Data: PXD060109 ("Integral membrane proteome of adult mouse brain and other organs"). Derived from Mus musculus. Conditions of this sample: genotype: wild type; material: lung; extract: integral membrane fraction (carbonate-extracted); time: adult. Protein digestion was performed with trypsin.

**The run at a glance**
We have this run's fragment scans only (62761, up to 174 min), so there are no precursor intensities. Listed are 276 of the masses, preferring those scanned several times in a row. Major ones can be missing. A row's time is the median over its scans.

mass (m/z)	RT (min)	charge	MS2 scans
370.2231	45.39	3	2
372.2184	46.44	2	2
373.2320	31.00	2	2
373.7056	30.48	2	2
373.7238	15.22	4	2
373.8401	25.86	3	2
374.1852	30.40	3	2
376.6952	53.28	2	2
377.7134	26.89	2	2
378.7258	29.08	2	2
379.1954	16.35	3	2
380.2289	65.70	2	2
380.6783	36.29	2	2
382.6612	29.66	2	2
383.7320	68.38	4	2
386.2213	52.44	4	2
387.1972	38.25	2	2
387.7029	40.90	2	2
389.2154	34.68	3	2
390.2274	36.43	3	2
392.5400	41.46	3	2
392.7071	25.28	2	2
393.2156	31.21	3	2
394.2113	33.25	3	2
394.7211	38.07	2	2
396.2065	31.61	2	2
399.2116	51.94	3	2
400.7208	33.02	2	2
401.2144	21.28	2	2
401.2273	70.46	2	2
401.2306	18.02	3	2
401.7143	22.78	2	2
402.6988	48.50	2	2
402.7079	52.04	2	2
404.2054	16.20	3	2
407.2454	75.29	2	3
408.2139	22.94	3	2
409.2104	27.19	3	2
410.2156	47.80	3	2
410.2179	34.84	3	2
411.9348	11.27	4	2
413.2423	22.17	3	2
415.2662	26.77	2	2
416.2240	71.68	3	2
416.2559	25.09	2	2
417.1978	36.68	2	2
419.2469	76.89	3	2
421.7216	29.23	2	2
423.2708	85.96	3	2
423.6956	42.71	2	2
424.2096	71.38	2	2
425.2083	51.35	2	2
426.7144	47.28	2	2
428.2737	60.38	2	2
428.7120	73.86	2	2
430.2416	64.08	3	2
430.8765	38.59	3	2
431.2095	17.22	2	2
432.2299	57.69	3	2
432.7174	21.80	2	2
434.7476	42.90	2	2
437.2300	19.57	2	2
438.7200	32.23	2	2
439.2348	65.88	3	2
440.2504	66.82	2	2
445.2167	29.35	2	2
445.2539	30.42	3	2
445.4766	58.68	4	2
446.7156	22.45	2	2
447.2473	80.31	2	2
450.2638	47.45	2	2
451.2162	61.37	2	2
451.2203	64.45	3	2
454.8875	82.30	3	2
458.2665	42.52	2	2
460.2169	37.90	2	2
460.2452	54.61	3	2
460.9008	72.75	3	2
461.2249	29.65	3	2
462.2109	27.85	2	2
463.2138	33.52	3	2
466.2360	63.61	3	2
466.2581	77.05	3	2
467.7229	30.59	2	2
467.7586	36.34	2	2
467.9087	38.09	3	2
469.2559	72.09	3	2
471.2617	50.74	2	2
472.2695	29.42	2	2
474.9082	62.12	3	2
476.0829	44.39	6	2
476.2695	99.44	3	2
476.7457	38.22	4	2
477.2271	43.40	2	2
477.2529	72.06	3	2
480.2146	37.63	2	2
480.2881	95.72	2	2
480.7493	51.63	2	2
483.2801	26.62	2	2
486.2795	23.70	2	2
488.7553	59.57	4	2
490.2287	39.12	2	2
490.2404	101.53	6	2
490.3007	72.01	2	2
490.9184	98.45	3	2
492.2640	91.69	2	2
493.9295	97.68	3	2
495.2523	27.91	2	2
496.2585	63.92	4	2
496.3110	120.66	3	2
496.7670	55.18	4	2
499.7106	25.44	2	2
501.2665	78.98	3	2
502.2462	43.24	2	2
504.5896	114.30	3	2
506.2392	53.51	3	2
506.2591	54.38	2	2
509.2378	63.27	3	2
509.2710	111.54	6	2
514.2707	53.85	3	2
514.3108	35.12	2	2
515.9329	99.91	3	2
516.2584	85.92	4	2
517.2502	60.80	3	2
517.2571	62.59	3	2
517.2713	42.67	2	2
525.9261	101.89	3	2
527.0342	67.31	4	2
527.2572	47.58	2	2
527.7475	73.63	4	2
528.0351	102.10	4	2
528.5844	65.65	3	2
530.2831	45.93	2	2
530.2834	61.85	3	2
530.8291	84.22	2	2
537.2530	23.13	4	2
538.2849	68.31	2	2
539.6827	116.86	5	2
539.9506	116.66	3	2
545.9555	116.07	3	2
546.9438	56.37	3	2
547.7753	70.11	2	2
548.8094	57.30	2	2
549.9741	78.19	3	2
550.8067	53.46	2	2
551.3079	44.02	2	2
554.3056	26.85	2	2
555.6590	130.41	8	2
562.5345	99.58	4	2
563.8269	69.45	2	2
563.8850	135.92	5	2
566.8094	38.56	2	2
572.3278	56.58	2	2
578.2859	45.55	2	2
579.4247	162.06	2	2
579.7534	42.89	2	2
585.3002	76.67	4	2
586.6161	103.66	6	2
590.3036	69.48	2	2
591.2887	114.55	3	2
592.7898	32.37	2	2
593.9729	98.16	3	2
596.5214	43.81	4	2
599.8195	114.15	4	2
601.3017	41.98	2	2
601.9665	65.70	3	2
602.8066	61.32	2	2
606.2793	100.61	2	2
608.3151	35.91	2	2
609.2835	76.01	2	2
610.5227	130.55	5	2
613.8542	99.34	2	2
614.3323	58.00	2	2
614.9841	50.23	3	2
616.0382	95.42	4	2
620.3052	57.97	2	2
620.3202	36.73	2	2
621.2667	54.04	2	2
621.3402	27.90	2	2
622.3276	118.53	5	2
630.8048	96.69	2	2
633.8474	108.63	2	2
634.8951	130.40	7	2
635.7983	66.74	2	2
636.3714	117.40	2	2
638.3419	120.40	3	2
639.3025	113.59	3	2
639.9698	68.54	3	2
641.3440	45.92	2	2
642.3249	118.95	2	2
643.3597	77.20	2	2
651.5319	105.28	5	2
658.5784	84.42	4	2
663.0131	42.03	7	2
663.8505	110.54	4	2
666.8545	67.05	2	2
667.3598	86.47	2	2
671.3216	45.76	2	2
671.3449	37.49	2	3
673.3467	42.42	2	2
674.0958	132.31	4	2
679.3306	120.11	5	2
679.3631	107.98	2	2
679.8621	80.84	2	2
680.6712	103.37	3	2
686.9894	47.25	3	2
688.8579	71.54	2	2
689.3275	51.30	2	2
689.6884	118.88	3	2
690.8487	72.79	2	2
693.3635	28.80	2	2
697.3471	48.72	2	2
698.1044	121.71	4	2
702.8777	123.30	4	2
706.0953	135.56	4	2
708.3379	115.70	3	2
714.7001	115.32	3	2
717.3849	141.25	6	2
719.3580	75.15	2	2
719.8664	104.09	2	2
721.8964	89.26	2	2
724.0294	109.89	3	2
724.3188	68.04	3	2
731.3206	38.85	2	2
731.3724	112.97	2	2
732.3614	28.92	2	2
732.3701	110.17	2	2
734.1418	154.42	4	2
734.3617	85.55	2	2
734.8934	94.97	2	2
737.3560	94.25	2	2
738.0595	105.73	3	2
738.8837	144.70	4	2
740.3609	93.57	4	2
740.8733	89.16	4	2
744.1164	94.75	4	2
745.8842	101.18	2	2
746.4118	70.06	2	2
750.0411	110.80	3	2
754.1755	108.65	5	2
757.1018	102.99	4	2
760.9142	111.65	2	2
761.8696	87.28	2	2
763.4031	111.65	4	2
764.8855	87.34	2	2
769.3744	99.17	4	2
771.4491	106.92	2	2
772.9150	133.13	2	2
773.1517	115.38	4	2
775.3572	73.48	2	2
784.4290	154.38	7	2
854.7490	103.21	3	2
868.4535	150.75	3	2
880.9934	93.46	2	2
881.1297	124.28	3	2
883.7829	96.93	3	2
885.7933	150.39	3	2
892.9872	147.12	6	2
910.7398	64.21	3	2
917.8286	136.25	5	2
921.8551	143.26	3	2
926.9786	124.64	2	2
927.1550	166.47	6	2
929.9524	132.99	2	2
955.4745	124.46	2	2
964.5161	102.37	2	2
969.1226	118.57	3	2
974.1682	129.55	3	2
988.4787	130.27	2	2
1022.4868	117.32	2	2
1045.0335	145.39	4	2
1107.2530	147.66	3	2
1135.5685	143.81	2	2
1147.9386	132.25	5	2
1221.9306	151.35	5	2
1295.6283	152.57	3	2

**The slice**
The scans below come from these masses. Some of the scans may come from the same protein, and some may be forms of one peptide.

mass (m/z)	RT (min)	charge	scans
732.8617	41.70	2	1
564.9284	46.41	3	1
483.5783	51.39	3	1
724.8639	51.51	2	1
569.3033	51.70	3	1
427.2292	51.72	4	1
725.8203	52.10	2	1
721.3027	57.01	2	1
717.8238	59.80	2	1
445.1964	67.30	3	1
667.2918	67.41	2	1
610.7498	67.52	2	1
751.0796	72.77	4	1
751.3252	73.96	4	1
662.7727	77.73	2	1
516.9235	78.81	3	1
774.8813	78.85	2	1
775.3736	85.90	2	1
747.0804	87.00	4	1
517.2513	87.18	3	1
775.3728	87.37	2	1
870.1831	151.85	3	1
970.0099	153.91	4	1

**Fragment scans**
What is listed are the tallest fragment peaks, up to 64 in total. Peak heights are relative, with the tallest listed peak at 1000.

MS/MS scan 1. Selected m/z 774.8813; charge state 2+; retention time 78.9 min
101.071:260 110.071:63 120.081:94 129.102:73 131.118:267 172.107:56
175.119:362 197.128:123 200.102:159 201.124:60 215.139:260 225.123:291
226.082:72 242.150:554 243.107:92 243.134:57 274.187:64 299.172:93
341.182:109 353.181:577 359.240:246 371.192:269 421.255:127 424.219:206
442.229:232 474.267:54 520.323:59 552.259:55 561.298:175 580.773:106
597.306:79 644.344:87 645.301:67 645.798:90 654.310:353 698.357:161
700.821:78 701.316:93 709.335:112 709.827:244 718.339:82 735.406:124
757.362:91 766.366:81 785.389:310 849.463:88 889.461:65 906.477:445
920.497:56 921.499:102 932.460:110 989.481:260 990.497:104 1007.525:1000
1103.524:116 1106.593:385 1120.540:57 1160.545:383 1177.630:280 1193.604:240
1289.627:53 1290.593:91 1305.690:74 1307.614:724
Ions assigned:
y1 175.12
y3 359.24
y4 474.27
y5 561.30
y6 698.36
y7 785.39
y8 932.46
y9 989.48
y10 1103.52
y10²⁺ 552.26
y11 1160.55
y11²⁺ 580.77
y12 1307.61
y12²⁺ 654.31
y13²⁺ 718.34
b2 242.15
y12-NH3 1290.59
y12-H2O²⁺ 645.30
y12-NH3²⁺ 645.80
y13-H2O²⁺ 709.34
y13-NH3²⁺ 709.83
b2-NH3 225.12
parent-NH3²⁺ 766.37
Imm-Q 101.07
Imm-H 110.07
Imm-F 120.08
Peptide call: IQFGNGFSHSDALR, 99%
Probable second peptide in the scan: EIQAVTGNSQVFVR, 2+, precursor 774.41. Ions: b2 243.13, y2 274.19, b3 371.19, y3 421.26, b4 442.23, y4 520.32, y8 906.48, y9 1007.53, y10 1106.59, y11 1177.63, y12 1305.69

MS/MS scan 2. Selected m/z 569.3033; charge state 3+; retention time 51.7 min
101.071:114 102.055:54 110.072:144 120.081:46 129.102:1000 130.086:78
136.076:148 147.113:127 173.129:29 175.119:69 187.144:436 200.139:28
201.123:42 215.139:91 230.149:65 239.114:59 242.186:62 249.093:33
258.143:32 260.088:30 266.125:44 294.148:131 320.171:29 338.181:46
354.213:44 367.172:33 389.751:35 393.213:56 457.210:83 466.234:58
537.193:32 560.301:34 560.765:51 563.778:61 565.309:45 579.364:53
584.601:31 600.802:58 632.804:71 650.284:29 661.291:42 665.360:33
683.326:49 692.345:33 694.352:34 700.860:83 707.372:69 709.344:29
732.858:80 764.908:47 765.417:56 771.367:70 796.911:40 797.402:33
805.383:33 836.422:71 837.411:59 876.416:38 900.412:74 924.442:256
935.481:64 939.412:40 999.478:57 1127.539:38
Ions assigned:
y1 147.11
y2 294.15
y3 457.21
y6 771.37
y7 900.41
y8 999.48
y9 1127.54
y10²⁺ 632.80
y11²⁺ 683.33
y12²⁺ 732.86
y13²⁺ 796.91
b2 242.19
b5 579.36
b6²⁺ 354.21
y1-H2O 129.10
y1-NH3 130.09
y2-CH4SO 230.15
y3-CH4SO 393.21
y6-CH4SO 707.37
y8-CH4SO 935.48
y10-CH4SO²⁺ 600.80
y12-CH4SO²⁺ 700.86
y13-CH4SO²⁺ 764.91
internal-VTH-H2O 320.17
internal-VTH 338.18
internal-THQ 367.17
Imm-Q 101.07
Imm-E 102.06
Imm-H 110.07
Imm-Y 136.08
Peptide call: LKVTHQVESNLYM(+15.99)K, 99%

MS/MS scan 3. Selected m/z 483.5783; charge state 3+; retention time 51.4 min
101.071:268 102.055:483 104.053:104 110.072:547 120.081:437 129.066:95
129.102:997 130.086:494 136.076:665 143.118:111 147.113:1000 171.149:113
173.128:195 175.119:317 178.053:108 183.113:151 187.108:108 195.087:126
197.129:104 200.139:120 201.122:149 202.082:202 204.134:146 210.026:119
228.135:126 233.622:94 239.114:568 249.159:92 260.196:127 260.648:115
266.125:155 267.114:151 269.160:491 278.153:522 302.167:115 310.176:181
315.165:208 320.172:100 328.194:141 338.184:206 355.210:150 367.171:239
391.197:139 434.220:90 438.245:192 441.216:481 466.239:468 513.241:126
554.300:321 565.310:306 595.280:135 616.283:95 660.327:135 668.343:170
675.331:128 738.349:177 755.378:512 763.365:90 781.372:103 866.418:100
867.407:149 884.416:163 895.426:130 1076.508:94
Ions assigned:
y1 147.11
y2 278.15
y3 441.22
y4 554.30
y5 668.34
y6 755.38
y7 884.42
y11²⁺ 675.33
b2 201.12
b3 338.18
b4 466.24
b4²⁺ 233.62
b5 565.31
b7 781.37
b7²⁺ 391.20
b8 895.43
y1-H2O 129.10
y1-NH3 130.09
y6-NH3 738.35
y7-H2O 866.42
y10-NH3²⁺ 616.28
b2-H2O 183.11
b3-H2O 320.17
b7-H2O 763.37
a2 173.13
a4 438.25
internal-QV-CO 200.14
internal-SN 202.08
internal-QV 228.14
internal-TH 239.11
internal-HQ 266.13
internal-SNL 315.17
internal-THQ 367.17
Imm-Q 101.07
Imm-E 102.06
Imm-M 104.05
Imm-H 110.07
Imm-Y 136.08
Peptide call: VTHQVESNLYMK, 99%

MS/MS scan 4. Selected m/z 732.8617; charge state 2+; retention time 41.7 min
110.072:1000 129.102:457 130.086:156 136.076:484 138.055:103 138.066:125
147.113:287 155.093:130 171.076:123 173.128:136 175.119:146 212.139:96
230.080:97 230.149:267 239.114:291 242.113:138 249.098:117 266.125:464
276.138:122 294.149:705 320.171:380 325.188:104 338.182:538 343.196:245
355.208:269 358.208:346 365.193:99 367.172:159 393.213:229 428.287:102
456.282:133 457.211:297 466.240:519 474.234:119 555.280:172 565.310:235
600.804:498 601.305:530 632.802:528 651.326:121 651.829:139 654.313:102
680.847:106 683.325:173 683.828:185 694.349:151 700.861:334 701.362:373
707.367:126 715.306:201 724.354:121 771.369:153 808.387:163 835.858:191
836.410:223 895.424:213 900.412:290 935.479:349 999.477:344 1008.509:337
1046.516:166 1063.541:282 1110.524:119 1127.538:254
Against scan 3, the neutral mass is about 16.00 Da heavier. Shared peaks include scan 3's b3, b4, b5, b8 and y1. Moved by the same mass, divided by the ion's charge: scan 3's y2 to 294.15, y3 to 457.21, y6 to 771.37, y7 to 900.41, y11²⁺ to 683.33.
Ions assigned:
y1 147.11
y2 294.15
y3 457.21
y6 771.37
y7 900.41
y8 999.48
y9 1127.54
y10²⁺ 632.80
y11²⁺ 683.33
b3 338.18
b4 466.24
b5 565.31
b6 694.35
b8 895.42
b9 1008.51
y1-H2O 129.10
y1-NH3 130.09
y2-CH4SO 230.15
y2-H2O 276.14
y3-CH4SO 393.21
y6-CH4SO 707.37
y7-CH4SO 836.41
y8-CH4SO 935.48
y9-CH4SO 1063.54
y10-CH4SO²⁺ 600.80
y11-CH4SO²⁺ 651.33
b3-H2O 320.17
a2 173.13
parent-CH4SO²⁺ 700.86
parent-NH3²⁺ 724.35
internal-TH 239.11
internal-HQ 266.13
internal-HQV 365.19
internal-THQ 367.17
Imm-H 110.07
Imm-Y 136.08
y10-CH4SO²⁺ 13C 601.31
y11-CH4SO²⁺ 13C 651.83
y11²⁺ 13C 683.83
parent-CH4SO²⁺ 13C 701.36
Peptide call: VTHQVESNLYM(+15.99)K, 99%

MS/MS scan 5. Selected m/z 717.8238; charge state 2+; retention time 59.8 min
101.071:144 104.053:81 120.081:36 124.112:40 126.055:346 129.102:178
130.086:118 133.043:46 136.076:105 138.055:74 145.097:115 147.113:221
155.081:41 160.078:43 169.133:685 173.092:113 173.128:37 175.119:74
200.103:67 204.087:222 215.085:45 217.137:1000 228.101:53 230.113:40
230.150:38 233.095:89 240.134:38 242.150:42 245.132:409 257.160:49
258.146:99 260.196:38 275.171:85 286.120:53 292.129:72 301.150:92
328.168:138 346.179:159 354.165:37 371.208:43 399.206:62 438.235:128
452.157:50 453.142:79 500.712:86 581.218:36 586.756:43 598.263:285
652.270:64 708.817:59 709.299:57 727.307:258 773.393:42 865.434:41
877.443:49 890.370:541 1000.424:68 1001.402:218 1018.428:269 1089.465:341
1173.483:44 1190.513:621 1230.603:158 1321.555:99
Ions assigned:
y1 147.11
y2 275.17
y3 438.24
y4 598.26
y5 727.31
y6 890.37
y7 1018.43
y8 1089.47
y9 1190.51
y10 1321.56
b2 245.13
b3 346.18
y1-H2O 129.10
y1-NH3 130.09
y2-H2O 257.16
y2-NH3 258.15
y7-H2O 1000.42
y7-NH3 1001.40
y7-H2O²⁺ 500.71
y9-NH3 1173.48
y9-H2O²⁺ 586.76
y10-H2O²⁺ 652.27
b3-H2O 328.17
b4-H2O 399.21
a2 217.14
parent-H2O²⁺ 708.82
internal-TA-CO 145.10
internal-TA-H2O 155.08
internal-TA 173.09
internal-AQ 200.10
internal-MT-H2O 215.09
internal-MT 233.10
internal-QY 292.13
internal-TAQ 301.15
internal-C(+57.02)YQ 452.16
internal-YEC(+57.02) 453.14
Imm-Q 101.07
Imm-M 104.05
Imm-C(cam) 133.04
Imm-Y 136.08
Peptide call: IMTAQYEC(+57.02)YQK, 99%

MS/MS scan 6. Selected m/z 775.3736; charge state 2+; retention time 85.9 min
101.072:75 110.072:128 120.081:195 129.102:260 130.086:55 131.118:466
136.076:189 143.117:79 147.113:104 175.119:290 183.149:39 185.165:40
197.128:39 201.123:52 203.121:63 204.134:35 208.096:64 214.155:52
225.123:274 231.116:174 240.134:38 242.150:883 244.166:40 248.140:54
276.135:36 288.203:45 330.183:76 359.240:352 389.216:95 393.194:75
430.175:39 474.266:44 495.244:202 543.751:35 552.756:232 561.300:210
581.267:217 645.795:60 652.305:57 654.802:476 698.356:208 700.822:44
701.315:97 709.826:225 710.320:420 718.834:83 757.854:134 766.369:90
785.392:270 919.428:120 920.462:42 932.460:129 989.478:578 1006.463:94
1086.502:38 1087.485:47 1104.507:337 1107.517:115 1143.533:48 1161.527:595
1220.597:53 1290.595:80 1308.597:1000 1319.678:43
Against scan 1, the neutral mass is about 0.98 Da heavier. The peaks in common include scan 1's y1, y3, y4, y5, y6, y7, y8 and y9. Moved by the same mass, divided by the ion's charge: that scan's y10 to 1104.51, y10²⁺ to 552.76, y11 to 1161.53, y11²⁺ to 581.27, y12 to 1308.60.
Ions assigned:
y1 175.12
y2 288.20
y3 359.24
y4 474.27
y5 561.30
y6 698.36
y7 785.39
y7²⁺ 393.19
y8 932.46
y9 989.48
y9²⁺ 495.24
y10 1104.51
y10²⁺ 552.76
y11 1161.53
y11²⁺ 581.27
y12 1308.60
y12²⁺ 654.80
y13²⁺ 718.83
b2 242.15
b3 389.22
y10-H2O 1086.50
y10-NH3 1087.49
y10-H2O²⁺ 543.75
y12-H2O 1290.60
y12-H2O²⁺ 645.80
y13-H2O²⁺ 709.83
y13-NH3²⁺ 710.32
b2-NH3 225.12
a2 214.16
parent-H2O²⁺ 766.37
internal-QF-CO 248.14
internal-QF 276.14
Imm-Q 101.07
Imm-H 110.07
Imm-F 120.08
Peptide call: IQFGN(+0.98)GFSHSDALR, 99%

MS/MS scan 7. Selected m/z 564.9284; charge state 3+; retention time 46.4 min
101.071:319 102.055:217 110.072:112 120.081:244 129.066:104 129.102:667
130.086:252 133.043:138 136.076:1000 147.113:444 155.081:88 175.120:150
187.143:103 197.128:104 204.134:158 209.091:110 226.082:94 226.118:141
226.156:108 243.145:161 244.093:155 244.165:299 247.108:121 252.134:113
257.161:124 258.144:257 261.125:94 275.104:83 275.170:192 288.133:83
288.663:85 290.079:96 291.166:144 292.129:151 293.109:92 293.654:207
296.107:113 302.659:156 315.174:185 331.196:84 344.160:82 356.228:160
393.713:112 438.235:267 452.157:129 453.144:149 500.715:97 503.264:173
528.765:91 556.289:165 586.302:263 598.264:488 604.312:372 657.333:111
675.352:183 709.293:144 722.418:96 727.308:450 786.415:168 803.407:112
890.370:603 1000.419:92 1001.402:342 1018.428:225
Relative to scan 5, the neutral mass is about 258.13 Da heavier. Shared peaks include scan 5's y1, y2, y3, y4, y5, y6 and y7. Moved by the same mass: scan 5's b2 to 503.26 (b4 here), b3 to 604.31 (b5 here).
Ions assigned:
y1 147.11
y2 275.17
y3 438.24
y4 598.26
y5 727.31
y6 890.37
y7 1018.43
b2 243.15
b3 356.23
b4 503.26
b4²⁺ 252.13
b5 604.31
b5²⁺ 302.66
b6 675.35
b7 803.41
y1-H2O 129.10
y1-NH3 130.09
y2-H2O 257.16
y2-NH3 258.14
y5-H2O 709.29
y7-H2O 1000.42
y7-NH3 1001.40
y7-H2O²⁺ 500.72
b2-NH3 226.12
b5-H2O 586.30
b5-H2O²⁺ 293.65
b6-H2O 657.33
internal-IM(+15.99) 261.13
internal-EC(+57.02) 290.08
internal-QY 292.13
internal-C(+57.02)YQ 452.16
internal-YEC(+57.02) 453.14
Imm-Q 101.07
Imm-E 102.06
Imm-C(cam) 133.04
Imm-Y 136.08
Peptide call: NKIM(+15.99)TAQYEC(+57.02)YQK, 99%

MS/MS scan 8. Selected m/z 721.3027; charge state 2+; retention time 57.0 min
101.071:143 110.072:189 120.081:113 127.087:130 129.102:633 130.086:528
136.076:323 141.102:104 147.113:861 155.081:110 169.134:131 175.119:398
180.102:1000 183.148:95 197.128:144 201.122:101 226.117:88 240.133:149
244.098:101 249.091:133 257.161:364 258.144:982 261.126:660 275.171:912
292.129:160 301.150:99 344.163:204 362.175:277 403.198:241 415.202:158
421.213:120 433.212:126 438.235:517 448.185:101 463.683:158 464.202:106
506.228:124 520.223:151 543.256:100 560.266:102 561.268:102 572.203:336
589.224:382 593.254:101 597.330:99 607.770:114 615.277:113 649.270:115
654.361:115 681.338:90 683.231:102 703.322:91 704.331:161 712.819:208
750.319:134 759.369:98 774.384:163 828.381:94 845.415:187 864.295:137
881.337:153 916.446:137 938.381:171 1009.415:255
Against scan 5, the neutral mass is about 6.96 Da heavier. Recurring here: that scan's y1, y2 and y3.
Ions assigned:
y1 147.11
y2 275.17
y3 438.24
y4 589.22
y6 881.34
b2 261.13
b3 362.18
b4 433.21
b5 561.27
y1-H2O 129.10
y1-NH3 130.09
y2-H2O 257.16
y2-NH3 258.14
y3-NH3 421.21
y4-NH3 572.20
y6-NH3 864.30
b2-CH4SO 197.13
b3-H2O 344.16
b4-H2O 415.20
b5-H2O 543.26
internal-M(+15.99)T 249.09
internal-QY 292.13
internal-TAQ 301.15
internal-M(+15.99)TAQ 448.19
Imm-Q 101.07
Imm-Y 136.08
Peptide call: IM(+15.99)TAQYEC(+47.98)YQK, 90%

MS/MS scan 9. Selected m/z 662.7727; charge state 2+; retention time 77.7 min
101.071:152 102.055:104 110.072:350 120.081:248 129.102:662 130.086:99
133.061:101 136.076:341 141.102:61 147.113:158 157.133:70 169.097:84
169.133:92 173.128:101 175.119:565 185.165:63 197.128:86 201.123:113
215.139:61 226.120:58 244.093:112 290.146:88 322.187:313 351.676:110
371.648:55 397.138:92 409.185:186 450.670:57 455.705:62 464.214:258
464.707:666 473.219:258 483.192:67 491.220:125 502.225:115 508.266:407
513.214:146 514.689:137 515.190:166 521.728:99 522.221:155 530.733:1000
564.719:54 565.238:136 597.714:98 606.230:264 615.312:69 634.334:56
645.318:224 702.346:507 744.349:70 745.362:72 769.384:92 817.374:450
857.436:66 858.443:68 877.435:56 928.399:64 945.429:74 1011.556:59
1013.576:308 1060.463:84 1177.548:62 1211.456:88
Ions assigned:
y1 175.12
y2 322.19
y3 508.27
y5 702.35
y5²⁺ 351.68
y6 817.37
y7 945.43
y7²⁺ 473.22
y8 1060.46
y8²⁺ 530.73
y9 1211.46
y9²⁺ 606.23
y7-NH3 928.40
y7-H2O²⁺ 464.21
y7-NH3²⁺ 464.71
y8-H2O²⁺ 521.73
y8-NH3²⁺ 522.22
y9-NH3²⁺ 597.71
internal-DQ 244.09
Imm-Q 101.07
Imm-H 110.07
Imm-F 120.08
Peptide call: IC(+47.98)DQDGHWFR, 90%

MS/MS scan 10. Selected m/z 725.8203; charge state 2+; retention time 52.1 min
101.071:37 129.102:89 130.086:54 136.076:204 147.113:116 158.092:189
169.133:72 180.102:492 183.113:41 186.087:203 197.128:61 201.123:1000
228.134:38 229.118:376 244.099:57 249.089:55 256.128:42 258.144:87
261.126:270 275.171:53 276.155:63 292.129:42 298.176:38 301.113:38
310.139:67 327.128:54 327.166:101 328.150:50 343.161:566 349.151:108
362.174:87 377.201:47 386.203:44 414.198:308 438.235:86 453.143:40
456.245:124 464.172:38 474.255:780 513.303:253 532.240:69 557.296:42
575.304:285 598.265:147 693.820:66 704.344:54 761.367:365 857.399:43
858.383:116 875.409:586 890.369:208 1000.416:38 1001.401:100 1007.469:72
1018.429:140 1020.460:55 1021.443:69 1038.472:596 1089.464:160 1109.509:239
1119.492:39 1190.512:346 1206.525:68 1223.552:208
Against scan 8, this peptide measures about 9.04 Da heavier. Recurring here: scan 8's b2, b3, y1, y2 and y3. Shifted by that mass: scan 8's y4 to 598.27, y6 to 890.37.
Ions assigned:
y1 147.11
y2 275.17
y3 438.24
y4 598.27
y6 890.37
y7 1018.43
y8 1089.46
y9 1190.51
b2 261.13
b3 362.17
y1-H2O 129.10
y1-NH3 130.09
y2-NH3 258.14
y7-H2O 1000.42
y7-NH3 1001.40
b2-CH4SO 197.13
b3-CH4SO 298.18
parent-CH4SO²⁺ 693.82
Imm-Q 101.07
Imm-Y 136.08
Peptide call: IM(+15.99)TAQYEC(+57.02)YQK, 99%
Probable second peptide in the scan: DINAYNGETPTEK, 2+, precursor 726.34. Ions: b2 229.12, y2 276.16, b3 343.16, y3 377.20, b4 414.20, y4 474.26, y5 575.30, y6 704.34, y7 761.37, y8 875.41, y9 1038.47, y10 1109.51, y11 1223.55

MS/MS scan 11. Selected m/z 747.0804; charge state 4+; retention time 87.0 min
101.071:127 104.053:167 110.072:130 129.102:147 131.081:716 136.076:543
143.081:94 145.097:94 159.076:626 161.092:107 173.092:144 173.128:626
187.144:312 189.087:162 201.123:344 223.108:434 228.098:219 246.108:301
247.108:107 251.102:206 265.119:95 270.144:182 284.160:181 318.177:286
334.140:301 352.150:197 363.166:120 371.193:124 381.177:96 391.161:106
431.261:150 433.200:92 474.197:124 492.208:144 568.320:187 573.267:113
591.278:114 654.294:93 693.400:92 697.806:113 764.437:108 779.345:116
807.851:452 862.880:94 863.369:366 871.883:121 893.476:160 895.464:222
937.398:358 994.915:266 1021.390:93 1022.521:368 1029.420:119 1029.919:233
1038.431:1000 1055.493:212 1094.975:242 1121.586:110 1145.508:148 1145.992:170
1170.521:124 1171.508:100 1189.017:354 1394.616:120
Ions assigned:
y3 318.18
y4 431.26
y5 568.32
y8 895.46
y9 1055.49
y10 1170.52
y11²⁺ 654.29
y12 1394.62
y12²⁺ 697.81
y13²⁺ 779.35
y14²⁺ 807.85
y15²⁺ 871.88
y16²⁺ 937.40
y17²⁺ 994.92
y18²⁺ 1038.43
y19²⁺ 1094.98
y21²⁺ 1189.02
b2 159.08
b3 246.11
y1-H2O 129.10
y15-H2O²⁺ 862.88
y15-NH3²⁺ 863.37
y18-H2O²⁺ 1029.42
y18-NH3²⁺ 1029.92
b3-H2O 228.10
b4-H2O 391.16
b5-H2O 492.21
b6-H2O 591.28
a2 131.08
internal-ST-CO 161.09
internal-TV-CO 173.13
internal-ST 189.09
internal-TV 201.12
internal-SY-CO 223.11
internal-YT-H2O 247.11
internal-SY 251.10
internal-YT 265.12
internal-SYT-H2O 334.14
internal-SYT 352.15
Imm-Q 101.07
Imm-M 104.05
Imm-H 110.07
Imm-Y 136.08
Peptide call: SASYTVSTISDMQGYSHDC(+57.02)PTEHLNGK, 99%

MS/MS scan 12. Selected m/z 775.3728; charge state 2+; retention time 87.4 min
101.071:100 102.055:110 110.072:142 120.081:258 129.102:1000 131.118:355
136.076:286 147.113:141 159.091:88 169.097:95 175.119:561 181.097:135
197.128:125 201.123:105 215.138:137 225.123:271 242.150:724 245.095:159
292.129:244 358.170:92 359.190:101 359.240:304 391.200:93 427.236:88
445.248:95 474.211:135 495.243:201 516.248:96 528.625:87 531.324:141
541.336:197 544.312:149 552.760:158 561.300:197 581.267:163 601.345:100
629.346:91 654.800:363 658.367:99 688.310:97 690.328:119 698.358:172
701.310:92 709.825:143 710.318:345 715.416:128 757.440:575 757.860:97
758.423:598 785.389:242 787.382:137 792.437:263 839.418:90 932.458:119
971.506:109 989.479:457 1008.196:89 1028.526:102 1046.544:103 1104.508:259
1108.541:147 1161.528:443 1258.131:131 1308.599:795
Same precursor as scan 6. Recurring here: that scan's y9, y9²⁺, y10, y10²⁺, y11, y11²⁺, y12 and y12²⁺.
Ions assigned:
y1 175.12
y3 359.24
y5 561.30
y6 698.36
y7 785.39
y8 932.46
y9 989.48
y9²⁺ 495.24
y10 1104.51
y10²⁺ 552.76
y11 1161.53
y11²⁺ 581.27
y12 1308.60
y12²⁺ 654.80
b2 242.15
y13-H2O²⁺ 709.83
y13-NH3²⁺ 710.32
b2-NH3 225.12
internal-GFS 292.13
Imm-Q 101.07
Imm-H 110.07
Imm-F 120.08
Peptide call: IQFGN(+0.98)GFSHSDALR, 99%

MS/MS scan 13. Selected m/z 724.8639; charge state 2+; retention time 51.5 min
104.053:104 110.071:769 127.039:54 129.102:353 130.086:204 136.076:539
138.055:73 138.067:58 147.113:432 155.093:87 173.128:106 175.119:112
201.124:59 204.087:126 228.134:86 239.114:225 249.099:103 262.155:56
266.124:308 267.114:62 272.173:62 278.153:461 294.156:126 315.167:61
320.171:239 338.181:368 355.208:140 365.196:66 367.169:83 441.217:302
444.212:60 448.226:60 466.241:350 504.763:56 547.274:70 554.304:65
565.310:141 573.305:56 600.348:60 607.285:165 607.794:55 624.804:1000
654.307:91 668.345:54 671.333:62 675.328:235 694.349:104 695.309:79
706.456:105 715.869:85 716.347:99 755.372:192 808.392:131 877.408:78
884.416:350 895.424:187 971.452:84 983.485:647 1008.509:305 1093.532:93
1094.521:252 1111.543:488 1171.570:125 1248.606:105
Same neutral mass as scan 3, in a different charge state and at about the same time. Shared peaks include scan 3's y1, y2, y3, y4, y5, y6, y7 and y11²⁺.
Ions assigned:
y1 147.11
y2 278.15
y3 441.22
y4 554.30
y5 668.35
y6 755.37
y7 884.42
y8 983.49
y9 1111.54
y10 1248.61
y10²⁺ 624.80
y11²⁺ 675.33
b2 201.12
b3 338.18
b4 466.24
b5 565.31
b6 694.35
b8 895.42
b9 1008.51
b9²⁺ 504.76
b10 1171.57
y1-H2O 129.10
y1-NH3 130.09
y9-H2O 1093.53
y9-NH3 1094.52
y9-H2O²⁺ 547.27
b3-H2O 320.17
b8-H2O 877.41
a2 173.13
parent-NH3²⁺ 716.35
internal-QV 228.13
internal-TH 239.11
internal-HQ 266.12
internal-SNL 315.17
internal-THQ 367.17
Imm-M 104.05
Imm-H 110.07
Imm-Y 136.08
Peptide call: VTHQVESNLYMK, 99%

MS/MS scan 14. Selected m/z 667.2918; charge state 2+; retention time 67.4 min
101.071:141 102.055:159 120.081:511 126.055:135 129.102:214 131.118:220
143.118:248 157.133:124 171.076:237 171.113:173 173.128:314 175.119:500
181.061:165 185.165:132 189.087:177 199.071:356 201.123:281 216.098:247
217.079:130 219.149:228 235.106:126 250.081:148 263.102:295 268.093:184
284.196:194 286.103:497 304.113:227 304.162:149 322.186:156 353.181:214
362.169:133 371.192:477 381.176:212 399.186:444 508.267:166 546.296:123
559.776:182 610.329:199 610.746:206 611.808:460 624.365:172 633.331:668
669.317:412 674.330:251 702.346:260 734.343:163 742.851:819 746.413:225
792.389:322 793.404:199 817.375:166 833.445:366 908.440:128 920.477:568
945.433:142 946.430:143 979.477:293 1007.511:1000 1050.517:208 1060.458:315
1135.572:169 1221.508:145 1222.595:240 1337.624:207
Against scan 9, this peptide measures about 9.04 Da heavier. Shared peaks include scan 9's y1, y2, y3, y5, y6, y7 and y8. Shifted by that mass, divided by the ion's charge: that scan's y9²⁺ to 610.75.
Ions assigned:
y1 175.12
y2 322.19
y3 508.27
y5 702.35
y6 817.38
y7 945.43
y8 1060.46
y9²⁺ 610.75
Imm-Q 101.07
Imm-F 120.08
y7 13C 946.43
Peptide call: IC(+57.02)DQDGHWFR, 90%
Probable second peptide in the scan: ESSLVFDSQSSSISNKER, 3+, precursor 667.32. Ions: b3 304.11, y2 304.16, y4 546.30, y5 633.33, y6 746.41, y7 833.45, y8 920.48, y9 1007.51, y10 1135.57, y11 1222.60, y12 1337.62

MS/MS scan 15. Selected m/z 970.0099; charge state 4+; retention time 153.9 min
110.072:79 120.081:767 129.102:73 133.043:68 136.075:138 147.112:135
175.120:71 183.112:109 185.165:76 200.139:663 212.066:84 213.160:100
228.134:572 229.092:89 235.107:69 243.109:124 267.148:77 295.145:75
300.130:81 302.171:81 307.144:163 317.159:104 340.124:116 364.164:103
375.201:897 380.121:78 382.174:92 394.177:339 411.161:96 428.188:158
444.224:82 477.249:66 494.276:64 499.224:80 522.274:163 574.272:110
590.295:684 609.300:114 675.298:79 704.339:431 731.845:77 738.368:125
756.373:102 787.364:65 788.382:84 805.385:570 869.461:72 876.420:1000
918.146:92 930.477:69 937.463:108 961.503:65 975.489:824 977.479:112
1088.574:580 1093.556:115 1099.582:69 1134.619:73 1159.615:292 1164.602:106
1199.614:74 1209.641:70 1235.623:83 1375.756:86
Ions assigned:
y1 147.11
y2 307.14
y3 394.18
y5 590.30
y6 704.34
y7 805.39
y8 876.42
y9 975.49
y10 1088.57
y11 1159.62
b2 228.13
b3 375.20
b4 522.27
b5 609.30
b6 756.37
b7 869.46
y1-H2O 129.10
y7-H2O 787.36
y23-NH3²⁺ 1209.64
b6-H2O 738.37
a2 200.14
a4 494.28
internal-IV-CO 185.17
internal-IV 213.16
internal-NN 229.09
internal-FS 235.11
internal-NQ 243.11
internal-FF-CO 267.15
internal-FF 295.15
internal-ANN 300.13
internal-FFS-H2O 364.16
internal-FFS 382.17
internal-ANNQ 428.19
Imm-H 110.07
Imm-F 120.08
Imm-C(cam) 133.04
Peptide call: NLFFSFIC(+57.02)NSIVTIIHLTAVANNQALVATNPVSC(+57.02)K, 90%

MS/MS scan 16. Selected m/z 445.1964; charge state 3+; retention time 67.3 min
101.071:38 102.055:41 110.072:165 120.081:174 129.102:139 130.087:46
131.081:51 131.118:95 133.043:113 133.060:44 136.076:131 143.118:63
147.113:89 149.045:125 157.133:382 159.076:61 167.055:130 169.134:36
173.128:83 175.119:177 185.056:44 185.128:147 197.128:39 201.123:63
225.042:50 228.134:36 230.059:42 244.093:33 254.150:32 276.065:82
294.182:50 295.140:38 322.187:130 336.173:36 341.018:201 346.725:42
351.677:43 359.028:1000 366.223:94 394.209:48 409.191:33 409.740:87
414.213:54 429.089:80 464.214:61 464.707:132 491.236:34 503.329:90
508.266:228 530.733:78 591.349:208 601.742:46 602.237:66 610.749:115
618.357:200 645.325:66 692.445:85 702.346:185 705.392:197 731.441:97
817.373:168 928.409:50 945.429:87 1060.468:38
Same neutral mass as scan 14, at another charge and at about the same time. Recurring here: that scan's y1, y2, y3, y5, y6, y7, y8 and y9²⁺.
Ions assigned:
y1 175.12
y2 322.19
y3 508.27
y4 645.33
y5 702.35
y5²⁺ 351.68
y6 817.37
y6²⁺ 409.19
y7 945.43
y8 1060.47
y8²⁺ 530.73
y9²⁺ 610.75
y3-NH3 491.24
y7-NH3 928.41
y7-H2O²⁺ 464.21
y7-NH3²⁺ 464.71
y9-H2O²⁺ 601.74
y9-NH3²⁺ 602.24
Imm-Q 101.07
Imm-H 110.07
Imm-F 120.08
Imm-C(cam) 133.04
Peptide call: IC(+57.02)DQDGHWFR, 99%

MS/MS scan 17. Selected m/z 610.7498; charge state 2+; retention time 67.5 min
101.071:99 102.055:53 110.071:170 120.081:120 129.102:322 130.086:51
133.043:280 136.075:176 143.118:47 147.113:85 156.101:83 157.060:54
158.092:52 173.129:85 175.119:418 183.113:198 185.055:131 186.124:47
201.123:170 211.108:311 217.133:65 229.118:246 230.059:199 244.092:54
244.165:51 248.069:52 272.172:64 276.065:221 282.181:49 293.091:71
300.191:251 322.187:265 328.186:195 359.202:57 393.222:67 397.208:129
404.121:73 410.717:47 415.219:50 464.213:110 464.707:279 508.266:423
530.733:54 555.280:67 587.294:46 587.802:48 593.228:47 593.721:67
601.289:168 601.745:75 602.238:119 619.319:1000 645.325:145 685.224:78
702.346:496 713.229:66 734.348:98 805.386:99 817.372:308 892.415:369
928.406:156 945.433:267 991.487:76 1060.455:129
Against scan 16, the neutral mass is about 113.08 Da lighter. Shared peaks include that scan's y2, y3, y4, y5, y6, y7, y8 and y8²⁺.
Ions assigned:
y1 175.12
y2 322.19
y3 508.27
y4 645.33
y5 702.35
y6 817.37
y7 945.43
y8 1060.46
y8²⁺ 530.73
b2 276.07
b3 404.12
b6 713.23
y1-NH3 158.09
y7-NH3 928.41
y7-H2O²⁺ 464.21
y7-NH3²⁺ 464.71
a1 133.04
a2 248.07
parent-H2O²⁺ 601.75
parent-NH3²⁺ 602.24
internal-DQ 244.09
Imm-Q 101.07
Imm-H 110.07
Imm-F 120.08
Peptide call: C(+57.02)DQDGHWFR, 99%

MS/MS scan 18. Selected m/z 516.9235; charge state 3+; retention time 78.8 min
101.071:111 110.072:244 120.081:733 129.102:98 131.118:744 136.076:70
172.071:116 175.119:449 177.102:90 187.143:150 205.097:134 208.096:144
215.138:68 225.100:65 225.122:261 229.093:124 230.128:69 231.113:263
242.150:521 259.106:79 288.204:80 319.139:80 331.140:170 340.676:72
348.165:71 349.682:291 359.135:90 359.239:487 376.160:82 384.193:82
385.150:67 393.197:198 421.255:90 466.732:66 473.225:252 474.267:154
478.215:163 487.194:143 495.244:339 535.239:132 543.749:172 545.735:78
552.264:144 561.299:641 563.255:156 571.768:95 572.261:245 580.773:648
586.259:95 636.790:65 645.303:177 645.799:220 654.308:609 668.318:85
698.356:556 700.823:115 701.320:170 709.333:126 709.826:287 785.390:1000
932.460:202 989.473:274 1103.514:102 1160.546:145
The same neutral mass as scan 1, at another charge and at about the same time. Shared peaks include scan 1's y7, y8, y9, y10, y10²⁺, y11, y11²⁺ and y12²⁺.
Ions assigned:
y1 175.12
y2 288.20
y3 359.24
y4 474.27
y5 561.30
y6 698.36
y6²⁺ 349.68
y7 785.39
y7²⁺ 393.20
y8 932.46
y8²⁺ 466.73
y9 989.47
y9²⁺ 495.24
y10 1103.51
y10²⁺ 552.26
y11 1160.55
y11²⁺ 580.77
y12²⁺ 654.31
b2 242.15
y6-H2O²⁺ 340.68
y7-H2O²⁺ 384.19
y10-NH3²⁺ 543.75
y11-H2O²⁺ 571.77
y11-NH3²⁺ 572.26
y12-H2O²⁺ 645.30
y12-NH3²⁺ 645.80
y13-H2O²⁺ 709.33
y13-NH3²⁺ 709.83
b2-NH3 225.12
internal-GN 172.07
internal-FG-CO 177.10
internal-FG 205.10
internal-SH 225.10
internal-GNG 229.09
internal-FGN 319.14
internal-FGNG 376.16
Imm-Q 101.07
Imm-H 110.07
Imm-F 120.08
Peptide call: IQFGNGFSHSDALR, 99%

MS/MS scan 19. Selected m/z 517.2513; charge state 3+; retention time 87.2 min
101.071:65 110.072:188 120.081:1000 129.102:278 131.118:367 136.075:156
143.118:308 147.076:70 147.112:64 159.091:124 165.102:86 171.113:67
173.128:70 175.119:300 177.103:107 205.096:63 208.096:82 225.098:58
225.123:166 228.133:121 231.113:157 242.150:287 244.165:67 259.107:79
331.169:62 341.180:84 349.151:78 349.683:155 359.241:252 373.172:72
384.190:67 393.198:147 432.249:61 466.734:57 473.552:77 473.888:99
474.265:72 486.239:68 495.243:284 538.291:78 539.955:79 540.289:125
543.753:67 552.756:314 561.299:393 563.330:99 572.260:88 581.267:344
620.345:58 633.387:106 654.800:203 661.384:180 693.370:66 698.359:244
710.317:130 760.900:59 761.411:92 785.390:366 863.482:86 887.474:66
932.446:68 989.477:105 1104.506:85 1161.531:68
The same neutral mass as scan 6, at another charge. Recurring here: scan 6's y7²⁺, y9, y9²⁺, y10, y10²⁺, y11, y11²⁺ and y12²⁺.
Ions assigned:
y1 175.12
y3 359.24
y4 474.27
y5 561.30
y6 698.36
y6²⁺ 349.68
y7 785.39
y7²⁺ 393.20
y8²⁺ 466.73
y9 989.48
y9²⁺ 495.24
y10 1104.51
y10²⁺ 552.76
y11 1161.53
y11²⁺ 581.27
y12²⁺ 654.80
b2 242.15
y7-H2O²⁺ 384.19
y9-H2O²⁺ 486.24
y10-H2O²⁺ 543.75
y11-H2O²⁺ 572.26
y13-NH3²⁺ 710.32
b2-NH3 225.12
internal-FG-CO 177.10
internal-FG 205.10
internal-SH 225.10
Imm-Q 101.07
Imm-H 110.07
Imm-F 120.08
Peptide call: IQFGN(+0.98)GFSHSDALR, 99%

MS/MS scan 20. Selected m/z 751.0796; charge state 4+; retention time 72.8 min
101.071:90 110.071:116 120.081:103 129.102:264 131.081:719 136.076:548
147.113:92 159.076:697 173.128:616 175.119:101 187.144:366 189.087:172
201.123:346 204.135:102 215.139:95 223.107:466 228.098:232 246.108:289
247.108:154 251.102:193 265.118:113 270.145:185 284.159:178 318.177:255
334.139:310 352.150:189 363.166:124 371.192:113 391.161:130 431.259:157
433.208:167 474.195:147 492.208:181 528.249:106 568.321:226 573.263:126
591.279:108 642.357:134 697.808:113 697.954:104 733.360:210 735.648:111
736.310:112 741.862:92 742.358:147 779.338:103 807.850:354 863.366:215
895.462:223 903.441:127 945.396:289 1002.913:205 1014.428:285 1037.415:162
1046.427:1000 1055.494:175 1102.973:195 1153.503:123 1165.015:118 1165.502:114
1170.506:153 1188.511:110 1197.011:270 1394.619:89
Against scan 11, this peptide measures about 16.00 Da heavier. Recurring here: that scan's y5, y8, y9, y10, y12, y12²⁺, y13²⁺ and y14²⁺. Moved by the same mass, divided by the ion's charge: that scan's y16²⁺ to 945.40, y17²⁺ to 1002.91, y18²⁺ to 1046.43, y19²⁺ to 1102.97, y21²⁺ to 1197.01.
Ions assigned:
y1 147.11
y2 204.14
y3 318.18
y4 431.26
y5 568.32
y8 895.46
y9 1055.49
y9²⁺ 528.25
y10 1170.51
y12 1394.62
y12²⁺ 697.81
y13²⁺ 779.34
y14²⁺ 807.85
y16²⁺ 945.40
y17²⁺ 1002.91
y18²⁺ 1046.43
y18³⁺ 697.95
y19²⁺ 1102.97
y19³⁺ 735.65
y20²⁺ 1153.50
y21²⁺ 1197.01
b2 159.08
b3 246.11
y1-H2O 129.10
y15-NH3²⁺ 863.37
y18-CH4SO²⁺ 1014.43
y18-H2O²⁺ 1037.42
y21-CH4SO²⁺ 1165.02
y21-NH3²⁺ 1188.51
b3-H2O 228.10
b4-H2O 391.16
b5-H2O 492.21
b6-H2O 591.28
a2 131.08
internal-TV-CO 173.13
internal-TI-CO 187.14
internal-ST 189.09
internal-TV 201.12
internal-TI 215.14
internal-SY-CO 223.11
internal-YT-H2O 247.11
internal-SY 251.10
internal-YT 265.12
internal-SYT-H2O 334.14
internal-SYT 352.15
Imm-Q 101.07
Imm-H 110.07
Imm-Y 136.08
Peptide call: SASYTVSTISDM(+15.99)QGYSHDC(+57.02)PTEHLNGK, 99%

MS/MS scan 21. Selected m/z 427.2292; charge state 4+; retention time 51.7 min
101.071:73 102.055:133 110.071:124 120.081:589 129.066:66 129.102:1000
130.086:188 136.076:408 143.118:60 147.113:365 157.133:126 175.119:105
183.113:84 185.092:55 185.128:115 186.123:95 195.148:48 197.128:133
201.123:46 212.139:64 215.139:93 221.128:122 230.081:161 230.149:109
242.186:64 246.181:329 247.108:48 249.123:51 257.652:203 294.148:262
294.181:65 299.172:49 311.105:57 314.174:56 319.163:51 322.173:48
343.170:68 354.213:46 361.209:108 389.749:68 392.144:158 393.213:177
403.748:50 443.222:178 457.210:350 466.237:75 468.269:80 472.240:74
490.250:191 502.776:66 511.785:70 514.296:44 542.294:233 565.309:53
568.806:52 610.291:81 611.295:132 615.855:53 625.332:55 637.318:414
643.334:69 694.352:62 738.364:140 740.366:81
The same neutral mass as scan 2, in a different charge state and at about the same time. The peaks in common include scan 2's b2, b6²⁺, y1, y2 and y3.
Ions assigned:
y1 147.11
y2 294.15
y3 457.21
b2 242.19
b6²⁺ 354.21
b7²⁺ 403.75
b8²⁺ 468.27
b9²⁺ 511.79
b10²⁺ 568.81
y1-H2O 129.10
y1-NH3 130.09
y2-CH4SO 230.15
y3-CH4SO 393.21
b9-H2O²⁺ 502.78
internal-VTHQ 466.24
Imm-Q 101.07
Imm-E 102.06
Imm-H 110.07
Imm-Y 136.08
Peptide call: LKVTHQVESNLYM(+15.99)K, 99%
Probable second peptide in the scan: AGKGEVTFEDVK, 3+, precursor 427.22. Ions: b2 129.07, y2 246.18, y3 361.21, b5 443.22, y4 490.25, b6 542.29, y5 637.32, y6 738.36

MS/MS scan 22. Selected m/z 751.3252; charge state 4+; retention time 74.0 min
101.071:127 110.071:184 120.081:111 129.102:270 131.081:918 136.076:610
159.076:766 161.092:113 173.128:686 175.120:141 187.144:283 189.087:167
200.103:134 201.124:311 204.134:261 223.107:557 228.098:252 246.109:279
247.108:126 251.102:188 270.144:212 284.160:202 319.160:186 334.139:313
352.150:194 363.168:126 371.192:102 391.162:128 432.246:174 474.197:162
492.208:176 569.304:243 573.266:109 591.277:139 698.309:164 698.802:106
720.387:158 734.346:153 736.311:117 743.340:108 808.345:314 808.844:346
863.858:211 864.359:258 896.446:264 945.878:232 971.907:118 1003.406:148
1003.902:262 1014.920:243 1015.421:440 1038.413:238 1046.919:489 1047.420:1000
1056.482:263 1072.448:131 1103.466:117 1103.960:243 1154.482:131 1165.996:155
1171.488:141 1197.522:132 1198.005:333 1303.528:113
Compared with scan 20, the neutral mass is about 0.98 Da heavier. Recurring here: that scan's b2, b3 and y2. Shifted by that mass: scan 20's y3 to 319.16, y4 to 432.25, y5 to 569.30, y8 to 896.45, y9 to 1056.48.
Ions assigned:
y2 204.13
y3 319.16
y4 432.25
y5 569.30
y8 896.45
y9 1056.48
y12²⁺ 698.31
y14²⁺ 808.35
y17²⁺ 1003.41
y18²⁺ 1046.92
y19²⁺ 1103.47
b2 159.08
b3 246.11
y1-H2O 129.10
y10-NH3 1154.48
y15-NH3²⁺ 863.86
y18-CH4SO²⁺ 1014.92
y18-NH3²⁺ 1038.41
b3-H2O 228.10
b4-H2O 391.16
b5-H2O 492.21
b6-H2O 591.28
a2 131.08
internal-ST-CO 161.09
internal-TV-CO 173.13
internal-ST 189.09
internal-TV 201.12
internal-SY-CO 223.11
internal-SY 251.10
internal-SYT-H2O 334.14
internal-SYT 352.15
Imm-Q 101.07
Imm-H 110.07
Imm-Y 136.08
y14²⁺ 13C 808.84
y15-NH3²⁺ 13C 864.36
y17²⁺ 13C 1003.90
y18-CH4SO²⁺ 13C 1015.42
y18²⁺ 13C 1047.42
y19²⁺ 13C 1103.96
Peptide call: SASYTVSTISDM(+15.99)QGYSHDC(+57.02)PTEHLN(+0.98)GK, 98%

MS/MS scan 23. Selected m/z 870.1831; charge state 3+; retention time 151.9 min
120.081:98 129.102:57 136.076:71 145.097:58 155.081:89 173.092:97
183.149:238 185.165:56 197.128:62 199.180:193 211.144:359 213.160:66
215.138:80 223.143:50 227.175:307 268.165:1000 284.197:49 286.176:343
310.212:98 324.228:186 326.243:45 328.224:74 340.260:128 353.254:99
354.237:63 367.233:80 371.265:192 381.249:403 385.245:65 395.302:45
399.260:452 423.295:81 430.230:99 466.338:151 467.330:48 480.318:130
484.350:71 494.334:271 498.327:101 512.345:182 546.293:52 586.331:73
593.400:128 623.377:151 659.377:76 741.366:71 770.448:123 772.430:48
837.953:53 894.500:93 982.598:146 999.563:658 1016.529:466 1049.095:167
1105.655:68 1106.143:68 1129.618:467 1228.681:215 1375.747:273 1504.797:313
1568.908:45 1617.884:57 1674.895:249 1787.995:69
Ions assigned:
y4 430.23
y5 586.33
y8 1016.53
y9 1129.62
y10 1228.68
y11 1375.75
y12 1504.80
y13 1617.88
y14 1674.90
y14²⁺ 837.95
y15 1788.00
y15²⁺ 894.50
y17²⁺ 999.56
y18²⁺ 1049.10
b2 173.09
b3 286.18
b4 399.26
b5 512.35
y1-H2O 129.10
b2-H2O 155.08
b3-H2O 268.17
b4-H2O 381.25
b5-H2O 494.33
b6-H2O 593.40
a2 145.10
a4 371.27
a5 484.35
internal-PL-CO 183.15
internal-LV-CO 185.17
internal-VP 197.13
internal-LI-CO 199.18
internal-PL 211.14
internal-LV 213.16
internal-TL 215.14
internal-LI 227.18
internal-LLG 284.20
internal-LVP 310.21
internal-PLL 324.23
internal-ILV 326.24
internal-TLI 328.22
internal-LIL 340.26
internal-ILVP 423.30
internal-PLLGIE 623.38
Imm-F 120.08
Peptide call: ATLILVPLLGIEFVLFPWRPEGK, 99%

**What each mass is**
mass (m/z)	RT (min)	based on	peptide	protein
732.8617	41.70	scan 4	VTHQVESNLYM(+15.99)K	Calcrl
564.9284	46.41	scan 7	NKIM(+15.99)TAQYEC(+57.02)YQK	Calcrl
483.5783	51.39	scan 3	VTHQVESNLYMK	Calcrl
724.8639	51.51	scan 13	VTHQVESNLYMK	Calcrl
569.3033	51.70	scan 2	LKVTHQVESNLYM(+15.99)K	Calcrl
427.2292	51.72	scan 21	LKVTHQVESNLYM(+15.99)K	Calcrl
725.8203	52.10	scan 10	IM(+15.99)TAQYEC(+57.02)YQK	Calcrl
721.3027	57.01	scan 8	IM(+15.99)TAQYEC(+47.98)YQK	Calcrl
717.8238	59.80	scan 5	IMTAQYEC(+57.02)YQK	Calcrl
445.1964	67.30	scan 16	IC(+57.02)DQDGHWFR	Calcrl
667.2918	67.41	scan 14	IC(+57.02)DQDGHWFR	Calcrl
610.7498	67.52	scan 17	C(+57.02)DQDGHWFR	Calcrl
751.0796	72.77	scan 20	SASYTVSTISDM(+15.99)QGYSHDC(+57.02)PTEHLNGK	Calcrl
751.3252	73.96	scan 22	SASYTVSTISDM(+15.99)QGYSHDC(+57.02)PTEHLN(+0.98)GK	Calcrl
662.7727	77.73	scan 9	IC(+47.98)DQDGHWFR	Calcrl
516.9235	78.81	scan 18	IQFGNGFSHSDALR	Calcrl
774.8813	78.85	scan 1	IQFGNGFSHSDALR	Calcrl
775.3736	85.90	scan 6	IQFGN(+0.98)GFSHSDALR	Calcrl
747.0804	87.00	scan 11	SASYTVSTISDMQGYSHDC(+57.02)PTEHLNGK	Calcrl
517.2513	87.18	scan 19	IQFGN(+0.98)GFSHSDALR	Calcrl
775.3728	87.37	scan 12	IQFGN(+0.98)GFSHSDALR	Calcrl
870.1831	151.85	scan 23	ATLILVPLLGIEFVLFPWRPEGK	Calcrl
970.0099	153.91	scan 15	NLFFSFIC(+57.02)NSIVTIIHLTAVANNQALVATNPVSC(+57.02)K	Calcrl

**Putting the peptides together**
- Scans 1, 2, 3, 4, 5, 6, 7, 8, 9, 10, 11, 12, 13, 14, 15, 16, 17, 18, 19, 20, 21, 22 and 23: 10 peptides of Calcitonin gene-related peptide type 1 receptor (Calcrl, Q9R1W5). These scans cover residues 38-50, 103-112, 178-212, 319-332, 336-358 and 403-443 of its 463 residues.